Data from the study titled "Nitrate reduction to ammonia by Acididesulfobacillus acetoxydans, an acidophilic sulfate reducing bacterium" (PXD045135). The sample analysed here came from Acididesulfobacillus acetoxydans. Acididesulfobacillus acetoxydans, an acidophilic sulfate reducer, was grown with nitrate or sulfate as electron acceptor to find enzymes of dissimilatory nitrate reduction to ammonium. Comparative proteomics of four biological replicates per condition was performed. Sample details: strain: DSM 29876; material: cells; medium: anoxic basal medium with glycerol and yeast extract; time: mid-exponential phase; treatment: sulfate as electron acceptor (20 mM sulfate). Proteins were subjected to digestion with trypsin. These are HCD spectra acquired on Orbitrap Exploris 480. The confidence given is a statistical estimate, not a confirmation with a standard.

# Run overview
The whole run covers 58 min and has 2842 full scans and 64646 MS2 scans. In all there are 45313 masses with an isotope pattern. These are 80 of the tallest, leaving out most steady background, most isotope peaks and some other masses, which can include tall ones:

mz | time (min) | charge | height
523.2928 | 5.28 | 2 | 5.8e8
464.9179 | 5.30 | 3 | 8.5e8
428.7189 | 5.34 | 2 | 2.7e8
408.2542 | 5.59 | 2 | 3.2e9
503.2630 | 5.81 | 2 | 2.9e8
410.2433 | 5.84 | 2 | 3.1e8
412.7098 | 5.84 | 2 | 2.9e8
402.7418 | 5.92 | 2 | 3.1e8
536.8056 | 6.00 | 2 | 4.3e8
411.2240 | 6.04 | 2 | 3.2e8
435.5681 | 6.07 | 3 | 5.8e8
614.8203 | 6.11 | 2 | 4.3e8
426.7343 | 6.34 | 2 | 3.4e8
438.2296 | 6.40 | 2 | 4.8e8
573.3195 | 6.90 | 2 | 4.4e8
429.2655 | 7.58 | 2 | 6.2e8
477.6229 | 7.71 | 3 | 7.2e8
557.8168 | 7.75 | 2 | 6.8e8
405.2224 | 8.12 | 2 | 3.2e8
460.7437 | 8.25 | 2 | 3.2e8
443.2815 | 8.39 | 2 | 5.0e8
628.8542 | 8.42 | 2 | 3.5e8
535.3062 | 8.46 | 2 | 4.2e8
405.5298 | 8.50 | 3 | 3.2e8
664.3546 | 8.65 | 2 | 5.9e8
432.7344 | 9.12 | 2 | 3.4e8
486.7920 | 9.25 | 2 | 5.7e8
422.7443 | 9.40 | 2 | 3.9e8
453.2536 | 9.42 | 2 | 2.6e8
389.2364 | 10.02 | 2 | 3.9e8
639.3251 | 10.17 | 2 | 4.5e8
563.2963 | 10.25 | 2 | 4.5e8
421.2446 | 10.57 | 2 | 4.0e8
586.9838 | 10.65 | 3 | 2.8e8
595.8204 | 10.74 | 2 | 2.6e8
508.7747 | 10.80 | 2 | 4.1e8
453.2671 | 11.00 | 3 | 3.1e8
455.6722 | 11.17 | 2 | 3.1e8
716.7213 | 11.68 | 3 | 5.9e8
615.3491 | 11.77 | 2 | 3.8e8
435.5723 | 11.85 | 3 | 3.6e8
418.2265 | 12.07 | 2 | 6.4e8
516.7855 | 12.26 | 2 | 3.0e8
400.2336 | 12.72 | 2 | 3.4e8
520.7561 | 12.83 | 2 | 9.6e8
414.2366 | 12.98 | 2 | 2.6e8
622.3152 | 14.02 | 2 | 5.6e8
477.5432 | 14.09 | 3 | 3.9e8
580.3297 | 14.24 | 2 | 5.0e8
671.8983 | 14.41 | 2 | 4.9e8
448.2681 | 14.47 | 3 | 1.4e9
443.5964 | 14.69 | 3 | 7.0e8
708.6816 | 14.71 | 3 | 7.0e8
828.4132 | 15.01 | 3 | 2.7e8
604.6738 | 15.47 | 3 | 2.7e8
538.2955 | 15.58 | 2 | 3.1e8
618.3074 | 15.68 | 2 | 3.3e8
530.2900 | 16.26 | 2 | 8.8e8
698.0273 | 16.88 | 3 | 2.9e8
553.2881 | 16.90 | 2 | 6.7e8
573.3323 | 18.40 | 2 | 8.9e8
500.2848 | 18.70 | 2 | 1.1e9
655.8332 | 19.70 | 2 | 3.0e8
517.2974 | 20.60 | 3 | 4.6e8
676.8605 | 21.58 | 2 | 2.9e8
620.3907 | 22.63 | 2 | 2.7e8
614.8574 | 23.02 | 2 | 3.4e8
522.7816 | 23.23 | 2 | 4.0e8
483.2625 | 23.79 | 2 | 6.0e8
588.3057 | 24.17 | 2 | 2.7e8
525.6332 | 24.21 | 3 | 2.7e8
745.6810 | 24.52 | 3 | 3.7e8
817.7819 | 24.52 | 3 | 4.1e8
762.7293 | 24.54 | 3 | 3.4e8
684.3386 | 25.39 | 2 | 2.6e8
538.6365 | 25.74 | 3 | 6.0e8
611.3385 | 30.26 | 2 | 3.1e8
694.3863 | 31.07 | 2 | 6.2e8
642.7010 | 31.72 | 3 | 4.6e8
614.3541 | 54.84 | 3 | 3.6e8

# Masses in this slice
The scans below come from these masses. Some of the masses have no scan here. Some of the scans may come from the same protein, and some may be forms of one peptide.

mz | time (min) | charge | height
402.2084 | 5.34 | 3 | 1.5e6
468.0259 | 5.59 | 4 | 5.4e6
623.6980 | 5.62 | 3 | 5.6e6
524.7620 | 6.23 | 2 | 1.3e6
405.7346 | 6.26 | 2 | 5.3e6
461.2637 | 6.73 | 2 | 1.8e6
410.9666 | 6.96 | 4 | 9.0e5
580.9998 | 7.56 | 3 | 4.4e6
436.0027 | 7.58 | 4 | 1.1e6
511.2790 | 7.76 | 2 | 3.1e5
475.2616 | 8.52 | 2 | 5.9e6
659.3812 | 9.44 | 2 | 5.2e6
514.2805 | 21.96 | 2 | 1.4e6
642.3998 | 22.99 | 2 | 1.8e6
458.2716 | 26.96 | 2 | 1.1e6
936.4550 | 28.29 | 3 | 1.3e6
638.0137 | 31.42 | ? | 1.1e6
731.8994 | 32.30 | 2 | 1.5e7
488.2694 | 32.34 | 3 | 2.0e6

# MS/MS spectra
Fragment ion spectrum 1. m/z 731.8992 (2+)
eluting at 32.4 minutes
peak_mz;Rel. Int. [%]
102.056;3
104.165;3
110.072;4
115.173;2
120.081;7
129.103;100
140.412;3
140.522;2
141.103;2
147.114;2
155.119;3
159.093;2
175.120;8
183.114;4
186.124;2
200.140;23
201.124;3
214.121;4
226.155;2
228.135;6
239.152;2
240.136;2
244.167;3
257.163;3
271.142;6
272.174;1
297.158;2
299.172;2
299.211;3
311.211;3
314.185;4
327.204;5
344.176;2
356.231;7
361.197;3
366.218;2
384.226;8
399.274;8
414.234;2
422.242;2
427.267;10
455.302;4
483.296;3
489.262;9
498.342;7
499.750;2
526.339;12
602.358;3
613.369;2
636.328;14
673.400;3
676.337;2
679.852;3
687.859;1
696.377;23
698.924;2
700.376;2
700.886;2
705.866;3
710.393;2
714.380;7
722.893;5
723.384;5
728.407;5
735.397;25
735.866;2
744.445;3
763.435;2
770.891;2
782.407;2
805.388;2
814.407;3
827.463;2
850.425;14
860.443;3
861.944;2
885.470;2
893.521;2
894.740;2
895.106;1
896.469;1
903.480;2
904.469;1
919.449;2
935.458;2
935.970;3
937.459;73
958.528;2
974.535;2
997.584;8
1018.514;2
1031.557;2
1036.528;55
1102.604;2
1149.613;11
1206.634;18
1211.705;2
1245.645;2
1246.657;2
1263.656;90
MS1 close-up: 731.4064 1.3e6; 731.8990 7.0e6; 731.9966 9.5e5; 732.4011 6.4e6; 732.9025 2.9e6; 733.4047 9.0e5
Top hit: AKGGLVSDVFGAWR 0.99
Peak annotations: F immonium 120.08, W immonium 159.09, y1 175.12, b2-NH3 183.11, KG internal 186.12, b2 200.14, GGL internal 228.14, b3-H2O 239.15, b3-NH3 240.14, b3 257.16, b4-NH3 297.16, b4 314.19, GGLV internal 327.20, y2-NH3 344.18, KGGL internal 356.23, y2 361.20, a5 399.27, b9^2 414.23, b5 427.27, y4 489.26, a6 498.34, b6 526.34, b7 613.37, y5 636.33, y13-NH3^2 687.86, y13^2 696.38, b8-H2O 710.39, precursor-H2O^2 722.89, precursor-NH3^2 723.38, y6 735.40, b9 827.46, y7 850.43, y8-H2O 919.45, y8 937.46, b10 974.54, y9-H2O 1018.51, b11 1031.56, y9 1036.53, b12 1102.60, y10 1149.61, y11 1206.63, y12-H2O 1245.65, y12-H2O 13C 1246.66, y12 1263.66

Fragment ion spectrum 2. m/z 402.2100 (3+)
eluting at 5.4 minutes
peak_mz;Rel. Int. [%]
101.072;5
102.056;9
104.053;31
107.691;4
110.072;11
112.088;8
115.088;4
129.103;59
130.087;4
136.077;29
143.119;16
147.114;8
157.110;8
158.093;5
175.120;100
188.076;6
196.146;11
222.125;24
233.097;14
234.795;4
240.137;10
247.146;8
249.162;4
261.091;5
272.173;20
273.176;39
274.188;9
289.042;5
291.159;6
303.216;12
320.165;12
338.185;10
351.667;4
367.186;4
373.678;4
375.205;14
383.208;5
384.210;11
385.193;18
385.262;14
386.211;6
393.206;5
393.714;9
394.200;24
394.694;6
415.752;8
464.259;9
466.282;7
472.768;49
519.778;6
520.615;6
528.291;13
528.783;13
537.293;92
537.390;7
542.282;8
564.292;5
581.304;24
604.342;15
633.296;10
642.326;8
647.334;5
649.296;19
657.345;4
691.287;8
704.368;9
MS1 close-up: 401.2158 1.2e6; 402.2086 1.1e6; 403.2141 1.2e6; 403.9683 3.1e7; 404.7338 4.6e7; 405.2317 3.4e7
Top hit: MENLEREKR 0.80
Peak annotations: E immonium 102.06, M immonium 104.05, R-NH3 immonium 112.09, y1-H2O 157.11, y1-NH3 158.09, y1 175.12, a2 233.10, b2 261.09, y2 303.22, y6^2 415.75, y7-NH3^2 464.26, y7^2 472.77, y8-H2O^2 528.29, y8-NH3^2 528.78, y8^2 537.29

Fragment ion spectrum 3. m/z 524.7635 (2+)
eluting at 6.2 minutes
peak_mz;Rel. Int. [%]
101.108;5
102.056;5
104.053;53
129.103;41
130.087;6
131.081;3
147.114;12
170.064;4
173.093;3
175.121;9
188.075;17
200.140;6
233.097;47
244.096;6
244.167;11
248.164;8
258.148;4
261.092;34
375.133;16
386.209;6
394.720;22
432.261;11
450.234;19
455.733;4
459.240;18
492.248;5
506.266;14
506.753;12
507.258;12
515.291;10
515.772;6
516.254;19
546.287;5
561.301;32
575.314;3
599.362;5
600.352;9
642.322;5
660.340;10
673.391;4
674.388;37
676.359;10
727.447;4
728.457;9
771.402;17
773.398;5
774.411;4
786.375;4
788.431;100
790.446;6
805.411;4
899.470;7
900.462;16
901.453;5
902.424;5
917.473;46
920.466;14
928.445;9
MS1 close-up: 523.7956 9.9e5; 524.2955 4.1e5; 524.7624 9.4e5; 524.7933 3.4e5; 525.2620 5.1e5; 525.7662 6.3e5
Top hit: MENLEREK 0.99
Peak annotations: K immonium 101.11, E immonium 102.06, M immonium 104.05, y1-H2O 129.10, y1-NH3 130.09, y1 147.11, a2 233.10, EN internal 244.10, y2-H2O 258.15, b2 261.09, b3 375.13, y6-NH3^2 386.21, y6^2 394.72, y3 432.26, y7-H2O^2 450.23, y7^2 459.24, precursor-NH3^2 516.25, y4 561.30, y5 674.39, y6-NH3 771.40, y6 788.43, y7-H2O 899.47, y7 917.47

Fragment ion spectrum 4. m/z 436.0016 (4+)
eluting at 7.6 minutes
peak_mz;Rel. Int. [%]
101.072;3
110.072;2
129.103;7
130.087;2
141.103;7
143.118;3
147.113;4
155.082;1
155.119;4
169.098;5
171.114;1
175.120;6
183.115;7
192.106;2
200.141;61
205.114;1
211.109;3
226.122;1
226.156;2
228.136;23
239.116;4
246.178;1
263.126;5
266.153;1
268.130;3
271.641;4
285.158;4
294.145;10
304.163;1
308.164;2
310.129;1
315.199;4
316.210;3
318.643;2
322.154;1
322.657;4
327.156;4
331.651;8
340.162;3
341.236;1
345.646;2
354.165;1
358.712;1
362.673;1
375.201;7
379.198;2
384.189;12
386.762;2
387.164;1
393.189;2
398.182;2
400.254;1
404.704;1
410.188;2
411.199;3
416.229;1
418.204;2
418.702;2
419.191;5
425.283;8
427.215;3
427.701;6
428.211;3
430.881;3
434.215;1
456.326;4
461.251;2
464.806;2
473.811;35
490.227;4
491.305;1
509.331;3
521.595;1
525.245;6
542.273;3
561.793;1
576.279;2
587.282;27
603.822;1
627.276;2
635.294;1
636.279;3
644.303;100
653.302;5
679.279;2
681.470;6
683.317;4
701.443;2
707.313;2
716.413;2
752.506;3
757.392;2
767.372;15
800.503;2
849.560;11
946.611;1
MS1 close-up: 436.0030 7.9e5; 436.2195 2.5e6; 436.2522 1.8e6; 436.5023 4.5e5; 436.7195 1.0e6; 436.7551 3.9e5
Top hit: THTANQAAPPAPKPIVK 0.99
Peak annotations: Q immonium 101.07, H immonium 110.07, y1-H2O 129.10, y1-NH3 130.09, y1 147.11, b2 239.12, y2 246.18, b5^2 263.13, APP internal 266.15, y9^3 316.21, b6-NH3^2 318.64, b3-H2O 322.15, b6^2 327.16, b3 340.16, y6^2 341.24, b7-NH3^2 354.17, b7^2 362.67, b4-H2O 393.19, b4 411.20, y8^2 425.28, y4 456.33, y9^2 473.81, y10^2 509.33, b5 525.25, b6-H2O 635.29, b6-NH3 636.28, b6 653.30, y6 681.47, b7-NH3 707.31, y7 752.51, y8 849.56, y9 946.61
Looks chimeric with: NLGPDAER (2+, m/z 436.22): y1 175.12, b2 228.14, b3 285.16, y2 304.16, y3 375.20, y4 490.23, y5 587.28, y6 644.30, y7 757.39

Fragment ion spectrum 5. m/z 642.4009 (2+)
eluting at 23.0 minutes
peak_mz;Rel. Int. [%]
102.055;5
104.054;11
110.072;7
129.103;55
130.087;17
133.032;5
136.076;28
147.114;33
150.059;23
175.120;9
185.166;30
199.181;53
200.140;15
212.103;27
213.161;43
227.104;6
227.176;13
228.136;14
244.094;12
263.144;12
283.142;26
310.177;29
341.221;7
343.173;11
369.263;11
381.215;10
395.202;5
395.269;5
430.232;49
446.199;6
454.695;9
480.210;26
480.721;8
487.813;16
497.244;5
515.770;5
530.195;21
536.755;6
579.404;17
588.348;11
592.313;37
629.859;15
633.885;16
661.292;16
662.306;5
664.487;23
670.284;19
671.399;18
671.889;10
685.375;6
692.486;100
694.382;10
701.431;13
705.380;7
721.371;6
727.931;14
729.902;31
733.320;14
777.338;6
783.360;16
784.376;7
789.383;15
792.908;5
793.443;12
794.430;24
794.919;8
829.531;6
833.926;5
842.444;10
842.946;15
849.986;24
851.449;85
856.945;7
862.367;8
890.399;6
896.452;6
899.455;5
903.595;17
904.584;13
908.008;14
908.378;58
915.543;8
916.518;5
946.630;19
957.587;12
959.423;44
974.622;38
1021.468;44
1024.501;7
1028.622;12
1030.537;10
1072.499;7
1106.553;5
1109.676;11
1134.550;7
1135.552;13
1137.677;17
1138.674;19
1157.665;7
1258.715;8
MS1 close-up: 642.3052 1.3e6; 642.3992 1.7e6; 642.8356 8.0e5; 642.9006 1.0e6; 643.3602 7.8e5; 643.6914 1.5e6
Top hit: RVLPILPNAYK 0.99
Peak annotations: y1-H2O 129.10, y1-NH3 130.09, Y immonium 136.08, y1 147.11, PNA internal 283.14, y2 310.18, b3 369.26, y3 381.22, b7^2 395.27, b9^2 487.81, b5 579.40, y5 592.31, precursor-NH3^2 633.89, a6 664.49, b6 692.49, b8 903.60, y8 915.54, a9 946.63, b9-NH3 957.59, b9 974.62, y9 1028.62, b10 1137.68, b10 13C 1138.67
Looks chimeric with: IINEAETEAQKIVERGK (3+, m/z 643.35): b2 227.18, b3 341.22, y5 588.35, y6 701.43, y7 829.53, y10 1157.67, y11 1258.72

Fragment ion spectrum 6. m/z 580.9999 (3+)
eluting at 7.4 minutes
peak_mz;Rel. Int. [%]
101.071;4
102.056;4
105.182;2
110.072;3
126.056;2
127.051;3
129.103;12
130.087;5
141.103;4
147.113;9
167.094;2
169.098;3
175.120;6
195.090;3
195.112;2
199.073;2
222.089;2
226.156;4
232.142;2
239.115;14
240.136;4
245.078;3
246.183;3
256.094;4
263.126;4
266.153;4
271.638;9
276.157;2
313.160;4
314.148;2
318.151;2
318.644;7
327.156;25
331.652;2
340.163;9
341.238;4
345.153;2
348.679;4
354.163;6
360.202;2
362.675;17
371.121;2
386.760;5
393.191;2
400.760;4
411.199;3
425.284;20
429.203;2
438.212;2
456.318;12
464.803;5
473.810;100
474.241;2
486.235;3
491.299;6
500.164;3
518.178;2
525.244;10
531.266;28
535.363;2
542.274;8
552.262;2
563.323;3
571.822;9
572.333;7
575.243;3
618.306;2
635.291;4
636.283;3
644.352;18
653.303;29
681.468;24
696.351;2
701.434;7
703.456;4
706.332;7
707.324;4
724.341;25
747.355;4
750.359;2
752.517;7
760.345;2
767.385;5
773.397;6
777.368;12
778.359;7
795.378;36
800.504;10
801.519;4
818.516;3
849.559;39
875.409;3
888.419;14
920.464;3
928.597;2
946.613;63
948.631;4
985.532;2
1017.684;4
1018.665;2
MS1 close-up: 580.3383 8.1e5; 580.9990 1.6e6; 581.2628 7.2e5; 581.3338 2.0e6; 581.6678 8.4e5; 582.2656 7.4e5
The same neutral mass as scan 4, at another charge and at about the same time. The peaks in common include that scan's y2, y4, y6, y6^2, y8, y8^2, y9 and y9^2.
Top hit: THTANQAAPPAPKPIVK 0.99
Peak annotations: Q immonium 101.07, H immonium 110.07, y1-H2O 129.10, y1-NH3 130.09, AP-CO internal 141.10, y1 147.11, AP internal 169.10, PP internal 195.11, PK internal 226.16, b2 239.12, AAP internal 240.14, y2 246.18, b5^2 263.13, APP internal 266.15, ANQ internal 314.15, b6-H2O^2 318.15, b6-NH3^2 318.64, b6^2 327.16, b3 340.16, y6^2 341.24, b7-NH3^2 354.16, b7^2 362.68, b4-H2O 393.19, b4 411.20, y8^2 425.28, y4 456.32, y9^2 473.81, PPAPK internal 491.30, b5 525.24, PKPIV internal 535.36, b6-H2O 635.29, b6-NH3 636.28, b6 653.30, y6 681.47, a7 696.35, b7-H2O 706.33, b7 724.34, a8 767.39, b8-H2O 777.37, b8 795.38, y8 849.56, b9-NH3 875.41, y9 946.61
Looks chimeric with: GSEDELGNQGR (2+, m/z 581.26): y1 175.12, y2 232.14, y3 360.20, y4 474.24, b5 518.18, y5 531.27, y6 644.35, y7 773.40, y8 888.42

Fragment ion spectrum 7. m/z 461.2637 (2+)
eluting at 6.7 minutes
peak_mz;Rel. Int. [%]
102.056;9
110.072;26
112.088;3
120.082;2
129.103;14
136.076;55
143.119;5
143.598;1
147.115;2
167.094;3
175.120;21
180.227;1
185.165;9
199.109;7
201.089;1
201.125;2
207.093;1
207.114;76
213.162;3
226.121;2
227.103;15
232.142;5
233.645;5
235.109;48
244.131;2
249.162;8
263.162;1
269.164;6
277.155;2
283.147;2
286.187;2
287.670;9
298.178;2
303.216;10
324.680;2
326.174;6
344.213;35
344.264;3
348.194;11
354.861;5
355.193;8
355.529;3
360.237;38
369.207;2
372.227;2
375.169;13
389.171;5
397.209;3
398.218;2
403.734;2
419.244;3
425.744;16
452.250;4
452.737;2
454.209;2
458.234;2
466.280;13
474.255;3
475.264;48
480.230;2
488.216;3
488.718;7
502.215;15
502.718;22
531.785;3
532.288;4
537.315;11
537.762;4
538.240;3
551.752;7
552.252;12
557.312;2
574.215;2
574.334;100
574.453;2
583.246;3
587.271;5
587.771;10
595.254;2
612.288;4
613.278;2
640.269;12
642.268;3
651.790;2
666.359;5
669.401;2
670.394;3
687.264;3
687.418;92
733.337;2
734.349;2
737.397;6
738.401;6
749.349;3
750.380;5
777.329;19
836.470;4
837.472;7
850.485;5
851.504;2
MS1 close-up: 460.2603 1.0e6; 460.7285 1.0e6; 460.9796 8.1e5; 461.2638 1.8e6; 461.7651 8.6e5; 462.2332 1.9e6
Top hit: AYIVDKGR 0.99
Peak annotations: R-NH3 immonium 112.09, Y immonium 136.08, y1 175.12, IV-CO internal 185.17, a2 207.11, IV internal 213.16, y2 232.14, b2 235.11, DK internal 244.13, YI-CO internal 249.16, YI internal 277.16, y5^2 287.67, y6^2 344.21, b3 348.19, y3 360.24, y7^2 425.74, y4-NH3 458.23, y4 475.26, y5-NH3 557.31, y5 574.33, y6-NH3 670.39, y6 687.42, y7 850.49

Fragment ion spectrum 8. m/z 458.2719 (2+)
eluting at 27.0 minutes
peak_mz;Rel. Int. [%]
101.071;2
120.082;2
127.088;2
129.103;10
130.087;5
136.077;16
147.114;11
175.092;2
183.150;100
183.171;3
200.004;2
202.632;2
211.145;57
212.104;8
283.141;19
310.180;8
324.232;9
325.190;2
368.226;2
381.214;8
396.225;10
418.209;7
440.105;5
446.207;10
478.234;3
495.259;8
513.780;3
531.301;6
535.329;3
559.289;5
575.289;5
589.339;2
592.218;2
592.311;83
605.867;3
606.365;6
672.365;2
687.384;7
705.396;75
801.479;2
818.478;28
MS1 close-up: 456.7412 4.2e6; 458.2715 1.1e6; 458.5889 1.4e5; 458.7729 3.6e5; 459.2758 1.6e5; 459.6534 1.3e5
Compared with scan 5, this peptide measures about 368.26 Da lighter. The peaks in common include scan 5's y1, y2, y3 and y5. Moved by the same mass: scan 5's b5 to 211.15 (b2 here), b6 to 324.23 (b3 here), b8 to 535.33 (b5 here), b9 to 606.37 (b6 here).
Top hit: PILPNAYK 0.99
Peak annotations: y1-H2O 129.10, y1-NH3 130.09, Y immonium 136.08, y1 147.11, a2 183.15, b2 211.15, PN internal 212.10, PNA internal 283.14, y2 310.18, b3 324.23, LPN internal 325.19, y3 381.21, LPNA internal 396.23, PNAY internal 446.21, y4-NH3 478.23, y4 495.26, b5 535.33, y5-NH3 575.29, b6-NH3 589.34, y5 592.31, b6 606.37, y6 705.40, y7 818.48

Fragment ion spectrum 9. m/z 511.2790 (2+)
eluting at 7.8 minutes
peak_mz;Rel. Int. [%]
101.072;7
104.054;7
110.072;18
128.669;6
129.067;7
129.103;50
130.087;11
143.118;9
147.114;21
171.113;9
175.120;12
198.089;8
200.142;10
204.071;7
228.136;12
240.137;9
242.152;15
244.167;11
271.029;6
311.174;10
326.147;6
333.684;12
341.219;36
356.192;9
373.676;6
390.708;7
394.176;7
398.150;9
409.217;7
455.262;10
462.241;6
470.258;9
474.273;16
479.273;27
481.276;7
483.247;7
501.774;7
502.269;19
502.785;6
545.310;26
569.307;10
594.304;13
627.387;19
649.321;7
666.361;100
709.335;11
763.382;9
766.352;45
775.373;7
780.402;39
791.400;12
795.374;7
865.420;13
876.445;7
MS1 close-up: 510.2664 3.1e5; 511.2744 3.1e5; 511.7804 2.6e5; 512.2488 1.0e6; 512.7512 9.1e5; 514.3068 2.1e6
Top hit: AGLNPNNPPK 0.99
Peak annotations: a2 101.07, b2 129.07, y1-H2O 129.10, y1-NH3 130.09, GL-CO internal 143.12, y1 147.11, GL internal 171.11, LN-CO internal 200.14, LN internal 228.14, b3 242.15, y2 244.17, NPN internal 326.15, y6^2 333.68, y3 341.22, b4 356.19, y7^2 390.71, y4 455.26, precursor-H2O^2 502.27, y5 569.31, y6 666.36, y7-NH3 763.38, y7 780.40
Looks chimeric with: GTVGDNAAYR (2+, m/z 512.25): y1 175.12, y5 594.30, y6 709.34, y7 766.35, y8 865.42

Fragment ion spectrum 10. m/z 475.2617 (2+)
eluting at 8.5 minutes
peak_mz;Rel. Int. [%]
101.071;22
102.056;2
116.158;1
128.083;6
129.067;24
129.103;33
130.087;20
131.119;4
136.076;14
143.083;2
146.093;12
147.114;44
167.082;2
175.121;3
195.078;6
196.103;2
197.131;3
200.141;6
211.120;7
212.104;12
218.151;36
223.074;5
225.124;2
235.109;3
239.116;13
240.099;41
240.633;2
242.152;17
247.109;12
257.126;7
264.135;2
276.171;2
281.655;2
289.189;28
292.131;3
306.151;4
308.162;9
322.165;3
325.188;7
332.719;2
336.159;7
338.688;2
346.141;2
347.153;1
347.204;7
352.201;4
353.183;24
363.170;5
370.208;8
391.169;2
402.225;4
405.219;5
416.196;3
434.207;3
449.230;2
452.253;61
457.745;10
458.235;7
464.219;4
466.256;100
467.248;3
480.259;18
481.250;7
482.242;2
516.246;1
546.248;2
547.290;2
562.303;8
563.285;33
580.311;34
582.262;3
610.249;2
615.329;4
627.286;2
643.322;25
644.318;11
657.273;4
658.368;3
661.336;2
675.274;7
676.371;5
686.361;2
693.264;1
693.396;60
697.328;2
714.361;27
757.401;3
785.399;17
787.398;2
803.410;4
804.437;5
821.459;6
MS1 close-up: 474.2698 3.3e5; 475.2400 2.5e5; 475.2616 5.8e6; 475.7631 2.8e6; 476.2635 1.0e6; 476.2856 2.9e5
Top hit: QQLQYAAK 0.99
Peak annotations: a1 101.07, y1-H2O 129.10, y1-NH3 130.09, Y immonium 136.08, AA internal 143.08, y1 147.11, y2-H2O 200.14, y2 218.15, YA internal 235.11, b2-H2O 239.12, b2-NH3 240.10, QL internal 242.15, b2 257.13, QY-CO internal 264.14, y3 289.19, QY internal 292.13, y6-NH3^2 338.69, y6^2 347.20, b3-H2O 352.20, b3-NH3 353.18, QYA internal 363.17, b3 370.21, LQY internal 405.22, QYAA internal 434.21, y4 452.25, precursor-H2O^2 466.26, b4-H2O 480.26, y5-NH3 563.29, y5 580.31, b5-H2O 643.32, b5 661.34, y6-NH3 676.37, y6 693.40, b6-H2O 714.36, b7-H2O 785.40, b7 803.41, y7-NH3 804.44, y7 821.46

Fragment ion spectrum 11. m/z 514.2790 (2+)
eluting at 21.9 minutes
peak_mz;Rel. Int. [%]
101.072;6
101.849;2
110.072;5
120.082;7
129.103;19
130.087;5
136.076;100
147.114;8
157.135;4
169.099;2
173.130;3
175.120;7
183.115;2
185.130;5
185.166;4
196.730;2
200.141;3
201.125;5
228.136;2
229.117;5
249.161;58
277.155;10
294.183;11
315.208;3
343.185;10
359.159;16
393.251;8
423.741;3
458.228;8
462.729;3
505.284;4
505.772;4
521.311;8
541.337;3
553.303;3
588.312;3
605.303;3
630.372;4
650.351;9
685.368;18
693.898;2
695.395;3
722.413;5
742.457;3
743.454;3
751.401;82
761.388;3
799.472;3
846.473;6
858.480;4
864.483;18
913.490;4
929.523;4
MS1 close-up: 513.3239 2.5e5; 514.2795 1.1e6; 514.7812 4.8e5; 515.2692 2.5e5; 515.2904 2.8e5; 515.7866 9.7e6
Top hit: YLTEQVFK 0.99
Peak annotations: Q immonium 101.07, F immonium 120.08, y1-H2O 129.10, y1-NH3 130.09, Y immonium 136.08, y1 147.11, QV-CO internal 200.14, QV internal 228.14, a2 249.16, b2 277.16, y2 294.18, TEQ internal 359.16, y3 393.25, y7-H2O^2 423.74, TEQV internal 458.23, precursor-NH3^2 505.77, y4 521.31, y5 650.35, y6 751.40, y7-H2O 846.47, y7 864.48

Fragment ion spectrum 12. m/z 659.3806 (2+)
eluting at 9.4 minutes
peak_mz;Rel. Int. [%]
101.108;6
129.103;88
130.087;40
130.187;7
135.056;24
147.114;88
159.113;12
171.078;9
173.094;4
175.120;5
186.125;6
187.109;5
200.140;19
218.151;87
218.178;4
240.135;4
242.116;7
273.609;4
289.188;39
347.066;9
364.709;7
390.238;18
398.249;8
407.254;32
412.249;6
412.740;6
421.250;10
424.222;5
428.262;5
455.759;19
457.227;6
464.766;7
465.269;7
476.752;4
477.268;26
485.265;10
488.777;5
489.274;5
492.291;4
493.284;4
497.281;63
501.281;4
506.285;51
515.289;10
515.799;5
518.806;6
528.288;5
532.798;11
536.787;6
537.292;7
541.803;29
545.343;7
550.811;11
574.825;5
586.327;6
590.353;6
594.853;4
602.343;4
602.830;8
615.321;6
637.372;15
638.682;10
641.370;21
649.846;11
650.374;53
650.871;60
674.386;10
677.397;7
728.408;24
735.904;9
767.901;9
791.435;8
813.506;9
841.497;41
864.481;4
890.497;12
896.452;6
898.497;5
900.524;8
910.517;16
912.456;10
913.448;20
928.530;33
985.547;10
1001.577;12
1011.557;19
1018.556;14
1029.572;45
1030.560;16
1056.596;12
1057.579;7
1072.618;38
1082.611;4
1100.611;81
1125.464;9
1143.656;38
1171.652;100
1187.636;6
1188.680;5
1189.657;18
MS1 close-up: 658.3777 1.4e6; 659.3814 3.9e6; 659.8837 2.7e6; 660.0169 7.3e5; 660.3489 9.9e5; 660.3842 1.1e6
Top hit: LGTRVNSLSTAAK 0.99
Peak annotations: K immonium 101.11, y1-H2O 129.10, y1-NH3 130.09, y1 147.11, TA internal 173.09, y2-H2O 200.14, y2 218.15, y3 289.19, b7^2 364.71, y4 390.24, b8-H2O^2 412.25, b8-NH3^2 412.74, b8^2 421.25, b4 428.26, b9-H2O^2 455.76, b9^2 464.77, b9^2 13C 465.27, y5 477.27, b10-H2O^2 506.29, b10^2 515.29, b11-H2O^2 541.80, b11^2 550.81, b12^2 586.33, y6 590.35, b6 641.37, precursor-H2O^2 650.37, precursor-NH3^2 650.87, b7 728.41, y8 791.44, b8 841.50, y9 890.50, a9 900.52, b9-H2O 910.52, b9 928.53, a10 1001.58, b10-H2O 1011.56, b10 1029.57, a11 1072.62, b11-H2O 1082.61, b11 1100.61, a12 1143.66, b12 1171.65, y12-NH3 1187.64

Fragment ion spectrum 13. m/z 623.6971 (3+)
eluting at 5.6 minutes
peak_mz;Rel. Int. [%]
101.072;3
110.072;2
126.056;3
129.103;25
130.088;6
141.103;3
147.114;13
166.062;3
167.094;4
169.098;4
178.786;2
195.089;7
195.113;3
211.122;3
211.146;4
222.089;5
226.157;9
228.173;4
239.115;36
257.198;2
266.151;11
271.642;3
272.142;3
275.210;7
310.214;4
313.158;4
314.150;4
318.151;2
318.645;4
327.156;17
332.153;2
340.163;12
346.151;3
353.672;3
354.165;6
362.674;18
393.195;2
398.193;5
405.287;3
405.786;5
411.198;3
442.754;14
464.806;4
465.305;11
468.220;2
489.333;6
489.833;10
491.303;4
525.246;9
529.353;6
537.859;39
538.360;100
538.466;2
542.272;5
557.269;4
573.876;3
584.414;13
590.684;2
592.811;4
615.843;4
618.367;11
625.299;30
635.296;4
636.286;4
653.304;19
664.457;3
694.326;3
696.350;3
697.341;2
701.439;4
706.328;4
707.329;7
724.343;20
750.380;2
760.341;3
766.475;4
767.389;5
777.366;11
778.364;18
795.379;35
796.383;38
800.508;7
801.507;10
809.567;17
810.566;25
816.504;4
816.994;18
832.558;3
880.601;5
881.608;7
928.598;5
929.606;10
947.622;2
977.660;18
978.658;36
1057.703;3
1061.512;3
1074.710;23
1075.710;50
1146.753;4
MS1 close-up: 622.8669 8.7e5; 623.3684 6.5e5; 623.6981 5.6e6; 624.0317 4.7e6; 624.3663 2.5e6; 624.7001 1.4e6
Against scan 6, the neutral mass is about 128.09 Da heavier. The peaks in common include that scan's b4, b5, b6, b6^2, b7, b7^2, b8 and y1. Moved by the same mass, divided by the ion's charge: scan 6's y4 to 584.41 (y5 here), y6 to 809.57 (y7 here), y6^2 to 405.29 (y7^2 here), y8 to 977.66 (y9 here), y8^2 to 489.33 (y9^2 here).
Top hit: THTANQAAPPAPKPIVKK 0.99
Peak annotations: Q immonium 101.07, H immonium 110.07, y1-H2O 129.10, y1-NH3 130.09, y1 147.11, a2 211.12, b2 239.12, y2-H2O 257.20, APP internal 266.15, y2 275.21, PIV internal 310.21, ANQ internal 314.15, b6-H2O^2 318.15, b6-NH3^2 318.65, b6^2 327.16, b3 340.16, b7-H2O^2 353.67, b7-NH3^2 354.17, b7^2 362.67, b4-H2O 393.20, b8^2 398.19, y7^2 405.29, b4 411.20, y9^2 489.33, PPAPK internal 491.30, b5 525.25, y10^2 537.86, y5 584.41, b6-H2O 635.30, b6 653.30, a7 696.35, b7-H2O 706.33, b7 724.34, a8 767.39, b8-H2O 777.37, b8 795.38, y7 809.57, y8 880.60, y9 977.66, y10 1074.71

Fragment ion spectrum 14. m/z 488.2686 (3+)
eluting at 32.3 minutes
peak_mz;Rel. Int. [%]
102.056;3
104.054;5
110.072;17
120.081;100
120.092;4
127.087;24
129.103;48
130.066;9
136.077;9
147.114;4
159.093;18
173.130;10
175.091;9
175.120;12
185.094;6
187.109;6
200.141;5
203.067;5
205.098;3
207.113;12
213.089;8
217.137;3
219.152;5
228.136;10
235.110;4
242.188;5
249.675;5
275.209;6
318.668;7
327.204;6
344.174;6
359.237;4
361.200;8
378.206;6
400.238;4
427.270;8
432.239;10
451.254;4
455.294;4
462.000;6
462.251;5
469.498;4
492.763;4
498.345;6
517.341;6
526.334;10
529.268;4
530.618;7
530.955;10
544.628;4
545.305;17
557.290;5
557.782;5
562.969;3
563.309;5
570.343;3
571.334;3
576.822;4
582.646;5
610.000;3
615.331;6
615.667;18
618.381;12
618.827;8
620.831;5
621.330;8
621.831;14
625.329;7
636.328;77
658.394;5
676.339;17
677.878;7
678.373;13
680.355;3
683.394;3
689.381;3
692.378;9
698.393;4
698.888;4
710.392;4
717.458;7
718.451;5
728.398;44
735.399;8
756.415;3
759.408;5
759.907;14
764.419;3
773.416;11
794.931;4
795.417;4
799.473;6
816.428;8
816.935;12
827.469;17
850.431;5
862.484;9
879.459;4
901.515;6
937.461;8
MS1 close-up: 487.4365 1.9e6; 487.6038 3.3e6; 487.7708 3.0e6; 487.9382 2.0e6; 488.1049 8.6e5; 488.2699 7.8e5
Same neutral mass as scan 1, at another charge and at about the same time. Shared peaks include scan 1's b6, b9, y1, y2, y5, y6, y7 and y8.
Top hit: AKGGLVSDVFGAWR 0.99
Peak annotations: F immonium 120.08, W immonium 159.09, y1 175.12, b2 200.14, GGL internal 228.14, y5^2 318.67, GGLV internal 327.20, y2-NH3 344.17, y2 361.20, b5 427.27, y3 432.24, a6 498.35, b6 526.33, y5 636.33, b8-H2O 710.39, b8 728.40, y6 735.40, a9 799.47, b9 827.47, y7 850.43, y8 937.46

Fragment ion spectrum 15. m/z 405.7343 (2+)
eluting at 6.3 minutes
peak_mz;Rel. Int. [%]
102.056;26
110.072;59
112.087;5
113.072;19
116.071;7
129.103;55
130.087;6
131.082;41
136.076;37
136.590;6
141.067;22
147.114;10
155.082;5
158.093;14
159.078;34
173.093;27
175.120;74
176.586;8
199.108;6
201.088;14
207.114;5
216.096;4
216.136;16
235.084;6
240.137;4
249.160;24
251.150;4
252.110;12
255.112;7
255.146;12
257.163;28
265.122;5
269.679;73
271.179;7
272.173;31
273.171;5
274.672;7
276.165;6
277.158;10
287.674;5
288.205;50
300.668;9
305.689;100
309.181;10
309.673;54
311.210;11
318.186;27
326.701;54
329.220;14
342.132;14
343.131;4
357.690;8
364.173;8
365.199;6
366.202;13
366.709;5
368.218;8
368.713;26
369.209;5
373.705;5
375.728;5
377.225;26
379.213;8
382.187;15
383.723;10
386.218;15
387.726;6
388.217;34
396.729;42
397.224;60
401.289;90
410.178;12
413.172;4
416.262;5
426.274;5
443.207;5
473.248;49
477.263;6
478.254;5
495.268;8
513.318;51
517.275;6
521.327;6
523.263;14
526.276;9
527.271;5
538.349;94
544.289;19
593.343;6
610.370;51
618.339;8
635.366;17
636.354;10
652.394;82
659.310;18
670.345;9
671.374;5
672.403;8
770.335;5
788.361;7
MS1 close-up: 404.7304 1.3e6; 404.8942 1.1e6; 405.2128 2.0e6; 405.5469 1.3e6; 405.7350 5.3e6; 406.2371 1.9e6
Top hit: GTNHLLR 0.99
Peak annotations: H immonium 110.07, R-NH3 immonium 112.09, a2 131.08, b2-H2O 141.07, y1-NH3 158.09, b2 159.08, y1 175.12, HL internal 251.15, NH internal 252.11, b3-H2O 255.11, y4^2 269.68, y2-NH3 271.18, y2 288.21, b6-H2O^2 309.67, y5-NH3^2 318.19, y5^2 326.70, y6-H2O^2 368.22, y6-NH3^2 368.71, y6^2 377.23, a4 382.19, precursor-H2O^2 396.73, precursor-NH3^2 397.22, y3 401.29, b4 410.18, a5 495.27, y4-NH3 521.33, b5 523.26, y4 538.35, b6-H2O 618.34, y5-NH3 635.37, b6 636.35, y5 652.39
Looks chimeric with: SKLPEDASNPR (3+, m/z 405.21): b2 216.14, y2 272.17, b3 329.22, y3 386.22, b4 426.27, y4 473.25, y5 544.29, b6 670.35, y7 788.36

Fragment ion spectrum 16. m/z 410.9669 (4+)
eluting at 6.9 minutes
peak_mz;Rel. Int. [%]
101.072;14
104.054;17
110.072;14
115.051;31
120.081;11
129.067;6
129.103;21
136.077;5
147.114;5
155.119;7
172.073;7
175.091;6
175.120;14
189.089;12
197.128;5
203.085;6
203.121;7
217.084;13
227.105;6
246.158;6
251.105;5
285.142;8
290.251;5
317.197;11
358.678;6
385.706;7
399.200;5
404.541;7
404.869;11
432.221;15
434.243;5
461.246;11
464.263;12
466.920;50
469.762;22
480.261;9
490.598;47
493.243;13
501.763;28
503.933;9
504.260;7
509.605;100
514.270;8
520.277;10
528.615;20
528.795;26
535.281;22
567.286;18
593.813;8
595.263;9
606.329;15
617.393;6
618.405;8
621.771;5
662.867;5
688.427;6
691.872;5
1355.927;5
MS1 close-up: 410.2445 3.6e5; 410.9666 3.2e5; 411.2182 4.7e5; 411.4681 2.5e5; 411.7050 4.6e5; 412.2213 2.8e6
Top hit: GGGAGREPGRGPQFAAR 0.99
Peak annotations: Q immonium 101.07, b2 115.05, F immonium 120.08, GA internal 129.07, b3 172.07, y1 175.12, EP internal 227.11, y2 246.16, y3 317.20, y4 464.26, y13^3 466.92, y9^2 480.26, y14^3 490.60, y15^3 509.61, y10-NH3^2 520.28, y16^3 528.62, y10^2 528.80

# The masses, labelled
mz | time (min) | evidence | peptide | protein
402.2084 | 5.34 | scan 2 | MENLEREKR (uncertain) | DNA protecting protein DprA (A0A8S0WHB3), if the peptide is right
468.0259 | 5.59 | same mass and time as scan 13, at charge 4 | THTANQAAPPAPKPIVKK | Quinonprotein alcohol dehydrogenase-like superfamily (A0A8S0XXM2)
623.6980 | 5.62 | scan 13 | THTANQAAPPAPKPIVKK | Quinonprotein alcohol dehydrogenase-like superfamily (A0A8S0XXM2)
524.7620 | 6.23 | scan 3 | MENLEREK | DNA protecting protein DprA (A0A8S0WHB3)
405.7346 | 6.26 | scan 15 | GTNHLLR | DNA protecting protein DprA (A0A8S0WHB3)
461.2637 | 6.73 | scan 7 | AYIVDKGR | Quinonprotein alcohol dehydrogenase-like superfamily (A0A8S0XXM2)
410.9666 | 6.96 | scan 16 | GGGAGREPGRGPQFAAR | DNA protecting protein DprA (A0A8S0WHB3)
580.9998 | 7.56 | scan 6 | THTANQAAPPAPKPIVK | Quinonprotein alcohol dehydrogenase-like superfamily (A0A8S0XXM2)
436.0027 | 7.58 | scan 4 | THTANQAAPPAPKPIVK | Quinonprotein alcohol dehydrogenase-like superfamily (A0A8S0XXM2)
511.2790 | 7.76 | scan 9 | AGLNPNNPPK | Bacterial extracellular solute-binding protein (A0A8S0WDU3)
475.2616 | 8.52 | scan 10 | QQLQYAAK | Bacterial extracellular solute-binding protein (A0A8S0WDU3)
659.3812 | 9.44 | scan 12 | LGTRVNSLSTAAK | NADH-dependent phenylglyoxylate dehydrogenase subunit epsilon (A0A8S0X4C0)
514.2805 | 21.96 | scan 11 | YLTEQVFK | asnS
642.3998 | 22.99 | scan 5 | RVLPILPNAYK | NADH-dependent phenylglyoxylate dehydrogenase subunit epsilon (A0A8S0X4C0)
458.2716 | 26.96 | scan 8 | PILPNAYK | NADH-dependent phenylglyoxylate dehydrogenase subunit epsilon (A0A8S0X4C0)
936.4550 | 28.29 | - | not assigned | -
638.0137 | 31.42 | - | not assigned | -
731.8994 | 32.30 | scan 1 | AKGGLVSDVFGAWR | Protein FixC (A0A8S0VXG4)
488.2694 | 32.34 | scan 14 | AKGGLVSDVFGAWR | Protein FixC (A0A8S0VXG4)

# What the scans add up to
- Scans 3, 15 and 16: 3 peptides of DNA protecting protein DprA (DEACI_1753, A0A8S0WHB3). These scans cover residues 1-8, 265-271 and 293-309 of its 436 residues. Scan 2 may belong here too.
- Scans 4, 6, 7 and 13: 3 peptides of Quinonprotein alcohol dehydrogenase-like superfamily (DEACI_2537, A0A8S0XXM2). These scans cover residues 188-205 and 404-411 of its 450 residues.
- Scans 5, 8 and 12: 3 peptides of NADH-dependent phenylglyoxylate dehydrogenase subunit epsilon (DEACI_1343, A0A8S0X4C0). These scans cover residues 74-86 and 287-297 of its 426 residues.
- Scans 9 and 10: 2 peptides of Bacterial extracellular solute-binding protein (DEACI_0178, A0A8S0WDU3). These scans cover residues 173-182 and 381-388 of its 436 residues.